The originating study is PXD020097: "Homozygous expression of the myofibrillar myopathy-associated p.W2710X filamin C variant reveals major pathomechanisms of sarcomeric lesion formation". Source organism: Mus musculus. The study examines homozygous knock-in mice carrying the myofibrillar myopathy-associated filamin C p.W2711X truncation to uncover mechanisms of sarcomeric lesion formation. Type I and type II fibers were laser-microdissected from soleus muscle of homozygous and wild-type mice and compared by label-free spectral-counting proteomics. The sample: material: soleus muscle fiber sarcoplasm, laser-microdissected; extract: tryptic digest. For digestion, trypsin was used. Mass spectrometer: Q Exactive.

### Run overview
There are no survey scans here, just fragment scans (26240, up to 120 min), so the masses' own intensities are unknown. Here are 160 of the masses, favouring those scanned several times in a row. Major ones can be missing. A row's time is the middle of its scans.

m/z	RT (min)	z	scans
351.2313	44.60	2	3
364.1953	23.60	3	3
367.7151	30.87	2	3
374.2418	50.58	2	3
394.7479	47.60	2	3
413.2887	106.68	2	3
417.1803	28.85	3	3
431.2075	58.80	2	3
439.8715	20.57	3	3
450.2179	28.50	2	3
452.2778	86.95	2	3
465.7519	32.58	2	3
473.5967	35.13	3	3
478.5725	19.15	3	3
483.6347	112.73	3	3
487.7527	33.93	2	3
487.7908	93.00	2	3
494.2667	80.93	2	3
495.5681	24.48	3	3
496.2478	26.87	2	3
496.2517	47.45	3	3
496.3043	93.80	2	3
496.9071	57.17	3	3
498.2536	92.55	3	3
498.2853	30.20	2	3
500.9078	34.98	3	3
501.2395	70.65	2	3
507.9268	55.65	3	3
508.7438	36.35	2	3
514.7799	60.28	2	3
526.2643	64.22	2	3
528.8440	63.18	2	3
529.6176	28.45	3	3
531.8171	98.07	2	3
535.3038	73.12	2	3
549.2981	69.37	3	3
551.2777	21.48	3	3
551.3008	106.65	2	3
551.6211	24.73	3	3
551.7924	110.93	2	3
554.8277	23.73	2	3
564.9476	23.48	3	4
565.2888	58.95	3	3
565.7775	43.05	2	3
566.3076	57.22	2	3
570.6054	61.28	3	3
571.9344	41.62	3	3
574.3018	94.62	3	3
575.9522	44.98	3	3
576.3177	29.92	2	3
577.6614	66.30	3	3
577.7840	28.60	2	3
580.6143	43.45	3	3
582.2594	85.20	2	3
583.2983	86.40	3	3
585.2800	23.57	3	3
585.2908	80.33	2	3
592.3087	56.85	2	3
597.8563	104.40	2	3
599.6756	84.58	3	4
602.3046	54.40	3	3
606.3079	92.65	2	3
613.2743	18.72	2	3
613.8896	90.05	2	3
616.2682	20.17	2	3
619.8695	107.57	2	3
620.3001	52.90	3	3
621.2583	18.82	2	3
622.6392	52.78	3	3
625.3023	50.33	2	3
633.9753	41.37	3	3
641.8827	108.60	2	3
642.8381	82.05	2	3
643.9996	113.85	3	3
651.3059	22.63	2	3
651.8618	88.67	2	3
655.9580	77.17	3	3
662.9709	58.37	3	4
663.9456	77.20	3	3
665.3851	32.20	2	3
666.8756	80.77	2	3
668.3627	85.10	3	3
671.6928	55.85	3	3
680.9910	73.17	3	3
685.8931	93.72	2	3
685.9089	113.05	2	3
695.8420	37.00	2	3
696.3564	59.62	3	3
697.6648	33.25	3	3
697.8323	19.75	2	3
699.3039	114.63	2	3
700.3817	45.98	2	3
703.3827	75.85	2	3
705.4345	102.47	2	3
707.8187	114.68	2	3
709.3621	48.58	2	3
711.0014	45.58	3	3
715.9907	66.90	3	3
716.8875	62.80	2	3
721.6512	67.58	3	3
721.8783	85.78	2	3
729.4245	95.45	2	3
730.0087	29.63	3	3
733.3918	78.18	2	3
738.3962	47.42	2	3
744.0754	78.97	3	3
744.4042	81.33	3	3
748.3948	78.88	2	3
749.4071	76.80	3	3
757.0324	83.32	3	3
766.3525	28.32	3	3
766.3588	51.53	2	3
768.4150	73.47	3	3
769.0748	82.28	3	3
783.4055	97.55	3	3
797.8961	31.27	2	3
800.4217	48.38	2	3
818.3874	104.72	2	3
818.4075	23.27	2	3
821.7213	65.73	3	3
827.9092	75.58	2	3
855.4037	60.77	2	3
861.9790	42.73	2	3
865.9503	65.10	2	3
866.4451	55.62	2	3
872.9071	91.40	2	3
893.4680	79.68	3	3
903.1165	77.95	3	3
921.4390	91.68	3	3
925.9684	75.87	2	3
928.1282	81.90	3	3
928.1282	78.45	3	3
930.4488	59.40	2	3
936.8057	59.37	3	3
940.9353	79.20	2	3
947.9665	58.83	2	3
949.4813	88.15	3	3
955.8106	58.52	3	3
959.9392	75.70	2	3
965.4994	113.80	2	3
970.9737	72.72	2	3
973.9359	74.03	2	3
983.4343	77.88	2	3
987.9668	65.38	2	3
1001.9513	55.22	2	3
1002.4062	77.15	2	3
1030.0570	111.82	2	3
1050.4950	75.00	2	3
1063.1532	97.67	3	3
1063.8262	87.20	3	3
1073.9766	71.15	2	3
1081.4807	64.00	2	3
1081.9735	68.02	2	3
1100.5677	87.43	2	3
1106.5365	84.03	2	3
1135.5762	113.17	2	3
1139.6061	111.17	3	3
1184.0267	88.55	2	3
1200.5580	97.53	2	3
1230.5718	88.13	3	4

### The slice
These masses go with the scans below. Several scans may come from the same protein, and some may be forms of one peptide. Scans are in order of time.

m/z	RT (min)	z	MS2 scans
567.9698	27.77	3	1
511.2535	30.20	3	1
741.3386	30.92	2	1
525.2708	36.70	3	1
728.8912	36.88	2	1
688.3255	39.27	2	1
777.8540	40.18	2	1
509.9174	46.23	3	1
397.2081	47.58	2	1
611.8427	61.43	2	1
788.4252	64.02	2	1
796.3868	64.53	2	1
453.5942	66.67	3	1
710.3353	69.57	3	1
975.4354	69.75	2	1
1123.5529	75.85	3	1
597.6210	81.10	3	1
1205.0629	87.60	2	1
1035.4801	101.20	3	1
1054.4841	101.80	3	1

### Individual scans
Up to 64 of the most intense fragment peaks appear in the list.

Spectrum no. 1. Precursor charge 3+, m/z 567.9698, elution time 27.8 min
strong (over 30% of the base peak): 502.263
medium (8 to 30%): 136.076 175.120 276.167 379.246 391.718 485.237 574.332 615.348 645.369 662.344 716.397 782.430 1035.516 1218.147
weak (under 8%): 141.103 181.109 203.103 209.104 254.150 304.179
First choice: KHLAQGSYTTLPETR, probability 90%
Labelled peaks:
- 175.120: y1 +R
- 276.167: y2 +T
- 502.263: y4 +PE
- 615.348: y5 +L
- 716.397: y6 +T
- 379.246: b3 +KHL
- 485.237: y4-NH3
- 203.103: internal TT
- 136.076: immonium Y

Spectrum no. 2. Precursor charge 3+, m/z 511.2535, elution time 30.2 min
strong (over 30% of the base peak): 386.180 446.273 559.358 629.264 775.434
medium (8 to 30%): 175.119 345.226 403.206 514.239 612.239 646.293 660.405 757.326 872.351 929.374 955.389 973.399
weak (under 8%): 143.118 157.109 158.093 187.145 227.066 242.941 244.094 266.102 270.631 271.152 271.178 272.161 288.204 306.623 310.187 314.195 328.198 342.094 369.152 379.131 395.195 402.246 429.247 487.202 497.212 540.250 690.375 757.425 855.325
First choice: RNDQDQDTITGLR, probability 99%
Labelled peaks:
- 175.119: y1 +R
- 288.204: y2 +L
- 345.226: y3 +G
- 446.273: y4 +T
- 559.358: y5 +I
- 660.405: y6 +T
- 775.434: y7 +D
- 271.152: b2 +RN
- 386.180: b3 +D
- 514.239: b4 +Q
- 629.264: b5 +D
- 757.326: b6 +Q
- 872.351: b7 +D
- 973.399: b8 +T
- 487.202: b8^2+
- 157.109: y1-H2O
- 158.093: y1-NH3
- 271.178: y2-NH3
- 328.198: y3-NH3
- 429.247: y4-NH3
- 757.425: y7-H2O
- 369.152: b3-NH3
- 497.212: b4-NH3
- 612.239: b5-NH3
- 306.623: b5-NH3^2+
- 855.325: b7-NH3
- 955.389: b8-H2O
- 244.094: internal DQ
- 272.161: internal ITG

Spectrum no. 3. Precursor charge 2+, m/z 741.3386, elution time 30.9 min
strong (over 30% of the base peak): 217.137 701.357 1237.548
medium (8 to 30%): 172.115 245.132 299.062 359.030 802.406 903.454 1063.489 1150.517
First choice: MLSSC[Carbamidomethyl]TTPQEATR, probability 99%
Labelled peaks:
- 701.357: y6
- 802.406: y7 +T
- 903.454: y8 +T
- 1063.489: y9 +C[Carbamidomethyl]
- 1150.517: y10 +S
- 1237.548: y11 +S
- 245.132: b2 +ML
- 217.137: a2

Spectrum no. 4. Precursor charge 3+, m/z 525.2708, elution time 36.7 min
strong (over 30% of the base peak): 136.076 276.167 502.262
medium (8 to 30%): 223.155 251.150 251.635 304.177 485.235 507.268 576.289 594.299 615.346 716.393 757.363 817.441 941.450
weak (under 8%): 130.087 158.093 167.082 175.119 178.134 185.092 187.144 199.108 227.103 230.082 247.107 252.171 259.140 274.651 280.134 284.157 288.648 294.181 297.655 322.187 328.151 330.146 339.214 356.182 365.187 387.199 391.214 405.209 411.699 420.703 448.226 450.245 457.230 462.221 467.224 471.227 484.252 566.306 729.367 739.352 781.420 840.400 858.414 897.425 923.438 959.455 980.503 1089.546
Compared with scan 1, this peptide measures about 128.10 Da lighter. The peaks in common include that scan's y1, y2, y4, y5 and y6. Shifted by that mass: that scan's b3 to 251.150 (b2 here).
First choice: HLAQGSYTTLPETR, probability 99%
Labelled peaks:
- 175.119: y1 +R
- 276.167: y2 +T
- 405.209: y3 +E
- 502.262: y4 +P
- 251.635: y4^2+
- 615.346: y5 +L
- 716.393: y6 +T
- 817.441: y7 +T
- 980.503: y8 +Y
- 251.150: b2 +HL
- 322.187: b3 +A
- 450.245: b4 +Q
- 507.268: b5 +G
- 594.299: b6 +S
- 297.655: b6^2+
- 757.363: b7 +Y
- 858.414: b8 +T
- 959.455: b9 +T
- 158.093: y1-NH3
- 259.140: y2-NH3
- 387.199: y3-H2O
- 484.252: y4-H2O
- 485.235: y4-NH3
- 304.177: b3-H2O
- 576.289: b6-H2O
- 288.648: b6-H2O^2+
- 739.352: b7-H2O
- 840.400: b8-H2O
- 420.703: b8-H2O^2+
- 941.450: b9-H2O
- 471.227: b9-H2O^2+
- 223.155: a2
- 566.306: a6
- 729.367: a7
- 199.108: internal PE-CO
- 227.103: internal PE
- 328.151: internal PET
- 136.076: immonium Y

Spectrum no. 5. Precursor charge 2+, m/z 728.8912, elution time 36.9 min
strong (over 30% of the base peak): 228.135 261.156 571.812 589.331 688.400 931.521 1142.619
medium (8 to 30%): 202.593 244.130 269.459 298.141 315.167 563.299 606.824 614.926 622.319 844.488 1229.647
First choice: INSPNSK[Formyl]VNTLNK, probability 90%
Labelled peaks:
- 261.156: y2 +NK
- 589.331: y5 +NTL
- 688.400: y6 +V
- 844.488: y7 +K[Formyl]
- 931.521: y8 +S
- 1142.619: y10 +PN
- 571.812: y10^2+
- 1229.647: y11 +S
- 228.135: b2 +IN
- 315.167: b3 +S
- 244.130: y2-NH3
- 563.299: y10-NH3^2+
- 298.141: b3-NH3

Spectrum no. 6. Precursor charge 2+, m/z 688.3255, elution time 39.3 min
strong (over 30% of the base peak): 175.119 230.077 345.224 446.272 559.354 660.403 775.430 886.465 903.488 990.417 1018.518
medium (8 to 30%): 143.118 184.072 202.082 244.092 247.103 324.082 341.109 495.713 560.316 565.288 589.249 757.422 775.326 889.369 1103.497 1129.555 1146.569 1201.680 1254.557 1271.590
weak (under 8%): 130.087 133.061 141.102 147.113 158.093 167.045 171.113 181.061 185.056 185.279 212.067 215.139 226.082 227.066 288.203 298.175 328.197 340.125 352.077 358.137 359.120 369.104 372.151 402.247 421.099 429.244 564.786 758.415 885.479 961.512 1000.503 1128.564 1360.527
Against scan 2, the neutral mass is about 156.10 Da lighter. Shared peaks include scan 2's y1, y2, y3, y4, y5, y6 and y7. Shifted by that mass: that scan's b3 to 230.077 (b2 here), b4 to 358.137 (b3 here).
First choice: NDQDQDTITGLR, probability 99%
Labelled peaks:
- 175.119: y1 +R
- 288.203: y2 +L
- 345.224: y3 +G
- 446.272: y4 +T
- 559.354: y5 +I
- 660.403: y6 +T
- 775.430: y7 +D
- 903.488: y8 +Q
- 1018.518: y9 +D
- 1146.569: y10 +Q
- 230.077: b2 +ND
- 358.137: b3 +Q
- 158.093: y1-NH3
- 328.197: y3-NH3
- 429.244: y4-NH3
- 757.422: y7-H2O
- 885.479: y8-H2O
- 886.465: y8-NH3
- 1000.503: y9-H2O
- 1128.564: y10-H2O
- 1129.555: y10-NH3
- 564.786: y10-H2O^2+
- 212.067: b2-H2O
- 340.125: b3-H2O
- 341.109: b3-NH3
- 202.082: a2
- 143.118: internal GL-CO
- 171.113: internal GL
- 215.139: internal TI
- 244.092: internal DQ
- 359.120: internal DQD
- 372.151: internal QDQ

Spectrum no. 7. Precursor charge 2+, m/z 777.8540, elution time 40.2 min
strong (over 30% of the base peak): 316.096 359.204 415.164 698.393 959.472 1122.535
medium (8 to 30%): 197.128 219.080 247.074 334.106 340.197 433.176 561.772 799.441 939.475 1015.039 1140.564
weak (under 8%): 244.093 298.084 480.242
First choice: no peptide assigned

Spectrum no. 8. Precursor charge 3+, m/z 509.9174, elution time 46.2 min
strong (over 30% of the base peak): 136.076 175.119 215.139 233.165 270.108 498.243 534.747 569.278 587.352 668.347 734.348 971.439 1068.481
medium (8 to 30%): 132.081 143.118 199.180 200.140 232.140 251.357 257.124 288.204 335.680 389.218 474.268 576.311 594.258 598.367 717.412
First choice: FLQAPGDMVAHEGR, probability 99%
Labelled peaks:
- 175.119: y1 +R
- 232.140: y2 +G
- 498.243: y4 +HE
- 569.278: y5 +A
- 668.347: y6 +V
- 971.439: y9 +GDM
- 1068.481: y10 +P
- 534.747: y10^2+
- 389.218: b3 +FLQ
- 233.165: a2
- 270.108: internal PGD

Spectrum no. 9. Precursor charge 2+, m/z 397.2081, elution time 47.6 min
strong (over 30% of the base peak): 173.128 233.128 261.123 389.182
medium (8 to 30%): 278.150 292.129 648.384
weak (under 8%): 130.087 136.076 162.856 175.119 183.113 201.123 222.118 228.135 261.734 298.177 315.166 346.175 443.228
First choice: no reliable match

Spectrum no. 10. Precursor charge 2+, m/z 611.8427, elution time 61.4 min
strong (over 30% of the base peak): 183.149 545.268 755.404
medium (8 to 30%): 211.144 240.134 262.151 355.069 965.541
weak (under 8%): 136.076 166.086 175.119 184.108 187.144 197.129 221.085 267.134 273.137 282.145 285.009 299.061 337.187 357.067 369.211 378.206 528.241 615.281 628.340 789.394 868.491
First choice: ASVPIPIPADSR, probability 99%
Labelled peaks:
- 175.119: y1 +R
- 262.151: y2 +S
- 545.268: y5 +PAD
- 755.404: y7 +PI
- 378.206: y7^2+
- 868.491: y8 +I
- 965.541: y9 +P
- 528.241: y5-NH3
- 240.134: b3-H2O
- 337.187: b4-H2O
- 183.149: internal PI-CO
- 197.129: internal VP
- 211.144: internal PI

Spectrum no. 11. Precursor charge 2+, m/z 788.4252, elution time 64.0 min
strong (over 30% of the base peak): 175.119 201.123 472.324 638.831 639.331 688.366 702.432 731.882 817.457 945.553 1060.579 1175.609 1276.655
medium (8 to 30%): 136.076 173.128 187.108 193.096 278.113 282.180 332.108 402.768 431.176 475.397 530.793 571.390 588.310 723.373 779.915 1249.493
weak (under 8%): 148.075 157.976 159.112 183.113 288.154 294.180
First choice: LSVTDDKDMVLALR, probability 99%
Labelled peaks:
- 175.119: y1 +R
- 472.324: y4 +LAL
- 571.390: y5 +V
- 702.432: y6 +M
- 817.457: y7 +D
- 945.553: y8 +K
- 1060.579: y9 +D
- 530.793: y9^2+
- 1175.609: y10 +D
- 588.310: y10^2+
- 1276.655: y11 +T
- 638.831: y11^2+
- 688.366: y12^2+ +V
- 731.882: y13^2+ +S
- 201.123: b2 +LS
- 723.373: y13-NH3^2+
- 183.113: b2-H2O
- 282.180: b3-H2O
- 173.128: a2
- 779.915: parent-NH3^2+
- 159.112: internal SV-CO
- 187.108: internal SV
- 288.154: internal SVT
- 332.108: internal TDD
- 431.176: internal VTDD
- 639.331: y11^2+ iso1

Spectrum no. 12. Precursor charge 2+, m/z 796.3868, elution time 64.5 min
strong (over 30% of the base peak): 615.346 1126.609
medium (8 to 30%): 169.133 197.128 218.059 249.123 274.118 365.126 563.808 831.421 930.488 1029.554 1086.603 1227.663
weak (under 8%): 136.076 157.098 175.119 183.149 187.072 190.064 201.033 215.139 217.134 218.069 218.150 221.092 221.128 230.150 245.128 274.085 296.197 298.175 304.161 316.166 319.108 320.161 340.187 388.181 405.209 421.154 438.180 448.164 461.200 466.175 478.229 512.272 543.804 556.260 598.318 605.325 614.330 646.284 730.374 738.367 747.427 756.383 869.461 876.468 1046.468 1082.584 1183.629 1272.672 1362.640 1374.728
First choice: GC[Carbamidomethyl]FTPVVTDPITER, probability 90%
Labelled peaks:
- 175.119: y1 +R
- 304.161: y2 +E
- 405.209: y3 +T
- 615.346: y5 +PI
- 730.374: y6 +D
- 831.421: y7 +T
- 930.488: y8 +V
- 1029.554: y9 +V
- 1126.609: y10 +P
- 563.808: y10^2+
- 1227.663: y11 +T
- 614.330: y11^2+
- 1374.728: y12 +F
- 218.059: b2 +GC[Carbamidomethyl]
- 365.126: b3 +F
- 466.175: b4 +T
- 388.181: y3-NH3
- 598.318: y5-NH3
- 605.325: y11-H2O^2+
- 448.164: b4-H2O
- 190.064: a2
- 438.180: a4
- 169.133: internal PV-CO
- 197.128: internal PV
- 215.139: internal IT
- 221.128: internal FT-CO
- 249.123: internal FT
- 296.197: internal PVV
- 298.175: internal TPV
- 512.272: internal PVVTD

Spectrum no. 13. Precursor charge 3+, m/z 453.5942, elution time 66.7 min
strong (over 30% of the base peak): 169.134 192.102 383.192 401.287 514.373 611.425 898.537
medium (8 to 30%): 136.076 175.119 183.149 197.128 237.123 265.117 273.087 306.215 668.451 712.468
First choice: YTPVADTPILIR, probability 99%
Labelled peaks:
- 175.119: y1 +R
- 401.287: y3 +LI
- 514.373: y4 +I
- 611.425: y5 +P
- 306.215: y5^2+
- 712.468: y6 +T
- 898.537: y8 +AD
- 265.117: b2 +YT
- 237.123: a2
- 169.134: internal PV-CO
- 197.128: internal PV
- 383.192: internal PVAD
- 136.076: immonium Y

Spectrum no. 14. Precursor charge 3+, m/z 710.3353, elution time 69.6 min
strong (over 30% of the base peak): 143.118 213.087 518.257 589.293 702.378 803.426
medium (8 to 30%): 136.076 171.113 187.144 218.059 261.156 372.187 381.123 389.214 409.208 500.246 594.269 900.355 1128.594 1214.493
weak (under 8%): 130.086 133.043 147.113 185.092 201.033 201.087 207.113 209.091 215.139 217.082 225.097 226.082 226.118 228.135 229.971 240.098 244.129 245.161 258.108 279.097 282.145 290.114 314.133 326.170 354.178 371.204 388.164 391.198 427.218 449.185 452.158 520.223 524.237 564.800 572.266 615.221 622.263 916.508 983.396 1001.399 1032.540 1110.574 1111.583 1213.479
First choice: GIGC[Carbamidomethyl]YAYDTPDLTLAEQNK, probability 99%
Labelled peaks:
- 147.113: y1 +K
- 261.156: y2 +N
- 389.214: y3 +Q
- 518.257: y4 +E
- 589.293: y5 +A
- 702.378: y6 +L
- 803.426: y7 +T
- 916.508: y8 +L
- 1128.594: y10 +PD
- 564.800: y10^2+
- 171.113: b2 +GI
- 228.135: b3 +G
- 388.164: b4 +C[Carbamidomethyl]
- 622.263: b6 +YA
- 900.355: b8 +YD
- 1001.399: b9 +T
- 1213.479: b11 +PD
- 130.086: y1-NH3
- 244.129: y2-NH3
- 371.204: y3-H2O
- 372.187: y3-NH3
- 500.246: y4-H2O
- 572.266: y5-NH3
- 1110.574: y10-H2O
- 983.396: b9-H2O
- 143.118: a2
- 594.269: a6
- 185.092: internal PD-CO
- 187.144: internal LT-CO
- 201.087: internal AE
- 213.087: internal PD
- 215.139: internal LT
- 217.082: internal DT
- 218.059: internal GC[Carbamidomethyl]
- 240.098: internal EQ-H2O
- 258.108: internal EQ
- 279.097: internal YD
- 314.133: internal DTP
- 326.170: internal PDL
- 381.123: internal GC[Carbamidomethyl]Y
- 427.218: internal TPDL
- 452.158: internal GC[Carbamidomethyl]YA
- 133.043: immonium C(cam)
- 136.076: immonium Y
- 1111.583: y10-H2O iso1

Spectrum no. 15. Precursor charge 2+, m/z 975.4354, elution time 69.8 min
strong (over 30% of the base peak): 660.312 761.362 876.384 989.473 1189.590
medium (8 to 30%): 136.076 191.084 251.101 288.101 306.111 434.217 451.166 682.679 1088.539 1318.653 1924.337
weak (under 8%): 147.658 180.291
First choice: SMSYYETVLDTPEMQR, probability 99%
Labelled peaks:
- 434.217: y3 +MQR
- 660.312: y5 +PE
- 761.362: y6 +T
- 876.384: y7 +D
- 989.473: y8 +L
- 1088.539: y9 +V
- 1189.590: y10 +T
- 306.111: b3 +SMS
- 288.101: b3-H2O
- 451.166: b4-H2O
- 191.084: a2
- 251.101: internal SY
- 136.076: immonium Y

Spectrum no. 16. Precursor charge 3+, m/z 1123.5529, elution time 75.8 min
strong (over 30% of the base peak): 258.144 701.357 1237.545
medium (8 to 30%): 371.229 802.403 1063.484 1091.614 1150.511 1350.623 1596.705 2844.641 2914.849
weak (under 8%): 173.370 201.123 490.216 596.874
Compared with scan 3, this peptide measures about 1886.97 Da heavier. Recurring here: that scan's y6, y7, y9, y10 and y11.
First choice: SAVLISSKPGC[Carbamidomethyl]FVAGADINMLSSC[Carbamidomethyl]TTPQEATR, probability 90%
Labelled peaks:
- 701.357: y6
- 802.403: y7 +T
- 1063.484: y9 +C[Carbamidomethyl]T
- 1150.511: y10 +S
- 1237.545: y11 +S
- 1350.623: y12 +L
- 258.144: b3 +SAV
- 371.229: b4 +L
- 201.123: internal IS

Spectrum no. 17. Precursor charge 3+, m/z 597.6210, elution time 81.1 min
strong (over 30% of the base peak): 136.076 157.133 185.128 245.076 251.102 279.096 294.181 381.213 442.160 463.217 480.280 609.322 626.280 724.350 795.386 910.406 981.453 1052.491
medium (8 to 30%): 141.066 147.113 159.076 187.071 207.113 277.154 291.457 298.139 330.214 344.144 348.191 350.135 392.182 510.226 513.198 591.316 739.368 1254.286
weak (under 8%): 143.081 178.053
First choice: AIYDYIAADADEVSFK, probability 99%
Labelled peaks:
- 147.113: y1 +K
- 294.181: y2 +F
- 381.213: y3 +S
- 480.280: y4 +V
- 609.322: y5 +E
- 724.350: y6 +D
- 795.386: y7 +A
- 910.406: y8 +D
- 981.453: y9 +A
- 1052.491: y10 +A
- 185.128: b2 +AI
- 348.191: b3 +Y
- 463.217: b4 +D
- 626.280: b5 +Y
- 739.368: b6 +I
- 277.154: y2-NH3
- 591.316: y5-H2O
- 157.133: a2
- 143.081: internal AA
- 159.076: internal AD-CO
- 187.071: internal AD
- 245.076: internal DE
- 251.102: internal YD-CO
- 279.096: internal YD
- 344.144: internal DEV
- 392.182: internal IYD
- 442.160: internal YDY
- 136.076: immonium Y

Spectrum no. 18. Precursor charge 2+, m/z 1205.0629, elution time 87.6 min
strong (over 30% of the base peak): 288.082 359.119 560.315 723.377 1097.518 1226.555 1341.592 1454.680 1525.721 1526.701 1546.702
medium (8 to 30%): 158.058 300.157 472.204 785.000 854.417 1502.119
First choice: DGDAIVNAQAIDEGWMYGTVQR, probability 99%
Labelled peaks:
- 560.315: y5
- 723.377: y6 +Y
- 854.417: y7 +M
- 1097.518: y9 +GW
- 1226.555: y10 +E
- 1341.592: y11 +D
- 1454.680: y12 +I
- 1525.721: y13 +A
- 288.082: b3 +DGD
- 359.119: b4 +A
- 472.204: b5 +I
- 300.157: internal DAI

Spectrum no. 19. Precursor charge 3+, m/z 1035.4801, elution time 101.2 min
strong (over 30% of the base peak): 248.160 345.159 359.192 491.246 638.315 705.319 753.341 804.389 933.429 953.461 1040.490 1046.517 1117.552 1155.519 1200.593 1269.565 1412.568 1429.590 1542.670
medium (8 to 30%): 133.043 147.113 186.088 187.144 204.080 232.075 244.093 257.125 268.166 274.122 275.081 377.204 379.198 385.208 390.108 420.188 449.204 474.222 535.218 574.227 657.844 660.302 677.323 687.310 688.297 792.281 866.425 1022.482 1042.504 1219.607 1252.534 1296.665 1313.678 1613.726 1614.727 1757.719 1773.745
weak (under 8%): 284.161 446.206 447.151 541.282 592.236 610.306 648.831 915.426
First choice: AGQYDGLVELATIC[Carbamidomethyl]ALC[Carbamidomethyl]NDSSLDFNETK, probability 99%
Labelled peaks:
- 147.113: y1 +K
- 248.160: y2 +T
- 377.204: y3 +E
- 491.246: y4 +N
- 638.315: y5 +F
- 753.341: y6 +D
- 866.425: y7 +L
- 953.461: y8 +S
- 1040.490: y9 +S
- 1155.519: y10 +D
- 1269.565: y11 +N
- 1429.590: y12 +C[Carbamidomethyl]
- 1542.670: y13 +L
- 1613.726: y14 +A
- 1773.745: y15 +C[Carbamidomethyl]
- 257.125: b3 +AGQ
- 420.188: b4 +Y
- 535.218: b5 +D
- 592.236: b6 +G
- 705.319: b7 +L
- 804.389: b8 +V
- 933.429: b9 +E
- 1046.517: b10 +L
- 1117.552: b11 +A
- 359.192: y3-H2O
- 474.222: y4-NH3
- 1022.482: y9-H2O
- 1252.534: y11-NH3
- 1412.568: y12-NH3
- 574.227: b6-H2O
- 687.310: b7-H2O
- 688.297: b7-NH3
- 915.426: b9-H2O
- 1200.593: b12-H2O
- 1313.678: b13-H2O
- 677.323: a7
- 186.088: internal GQ
- 204.080: internal C[Carbamidomethyl]A-CO
- 232.075: internal C[Carbamidomethyl]A
- 244.093: internal NE
- 274.122: internal IC[Carbamidomethyl]
- 275.081: internal C[Carbamidomethyl]N
- 345.159: internal IC[Carbamidomethyl]A
- 385.208: internal DGLV
- 390.108: internal C[Carbamidomethyl]ND
- 446.206: internal ATIC[Carbamidomethyl]
- 449.204: internal YDGL
- 133.043: immonium C(cam)

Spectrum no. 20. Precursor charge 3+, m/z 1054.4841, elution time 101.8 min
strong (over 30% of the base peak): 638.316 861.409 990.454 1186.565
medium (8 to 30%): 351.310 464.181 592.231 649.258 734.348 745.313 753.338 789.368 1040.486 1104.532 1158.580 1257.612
First choice: [Carbamidomethyl]-AGQYDGLVELATIC[Carbamidomethyl]ALC[Carbamidomethyl]NDSSLDFNETK, probability 40%
Labelled peaks:
- 638.316: y5
- 753.338: y6 +D
- 1040.486: y9 +SSL
- 592.231: b5
- 649.258: b6 +G
- 861.409: b8 +LV
- 990.454: b9 +E
- 745.313: b7-NH3
- 1257.612: b12-H2O
- 464.181: internal GQYD

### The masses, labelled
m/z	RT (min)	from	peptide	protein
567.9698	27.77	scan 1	KHLAQGSYTTLPETR	Neb
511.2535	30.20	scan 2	RNDQDQDTITGLR	Neb
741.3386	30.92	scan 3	MLSSC[Carbamidomethyl]TTPQEATR	Hadha
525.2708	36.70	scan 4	HLAQGSYTTLPETR	Neb
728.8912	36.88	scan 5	INSPNSK[Formyl]VNTLNK	Hadha
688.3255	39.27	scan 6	NDQDQDTITGLR	Neb
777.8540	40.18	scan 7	unknown	-
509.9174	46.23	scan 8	FLQAPGDMVAHEGR	Mypn
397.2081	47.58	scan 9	unknown	-
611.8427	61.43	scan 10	ASVPIPIPADSR	Mypn
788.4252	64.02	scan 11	LSVTDDKDMVLALR	Neb
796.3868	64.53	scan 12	GC[Carbamidomethyl]FTPVVTDPITER	Neb
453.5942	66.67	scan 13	YTPVADTPILIR	Neb
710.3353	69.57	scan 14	GIGC[Carbamidomethyl]YAYDTPDLTLAEQNK	Neb
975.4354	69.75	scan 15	SMSYYETVLDTPEMQR	Neb
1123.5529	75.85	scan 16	SAVLISSKPGC[Carbamidomethyl]FVAGADINMLSSC[Carbamidomethyl]TTPQEATR	Hadha
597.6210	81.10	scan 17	AIYDYIAADADEVSFK	Neb
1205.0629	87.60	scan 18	DGDAIVNAQAIDEGWMYGTVQR	Neb
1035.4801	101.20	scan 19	AGQYDGLVELATIC[Carbamidomethyl]ALC[Carbamidomethyl]NDSSLDFNETK	Atp2a1
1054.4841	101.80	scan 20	[Carbamidomethyl]-AGQYDGLVELATIC[Carbamidomethyl]ALC[Carbamidomethyl]NDSSLDFNETK (only a guess)	Atp2a1, if the peptide is right

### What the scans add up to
- Scans 1, 2, 4, 6, 11, 12, 13, 14, 15, 17 and 18: 11 peptides of Nebulin (Neb, A0A571BF46). These scans cover residues 5966-5977, 6069-6087, 6318-6331, 6382-6396, 6815-6830, 7264-7277, 7304-7316 and 7436-7473 of its 7488 residues.
- Scans 3, 5 and 16: 3 peptides of Trifunctional enzyme subunit alpha, mitochondrial (Hadha, Q8BMS1). These scans cover residues 54-66 and 87-118 of its 763 residues.
- Scans 8 and 10: 2 peptides of Myopalladin (Mypn, Q5DTJ9). These scans cover residues 207-218 and 1070-1083 of its 1315 residues.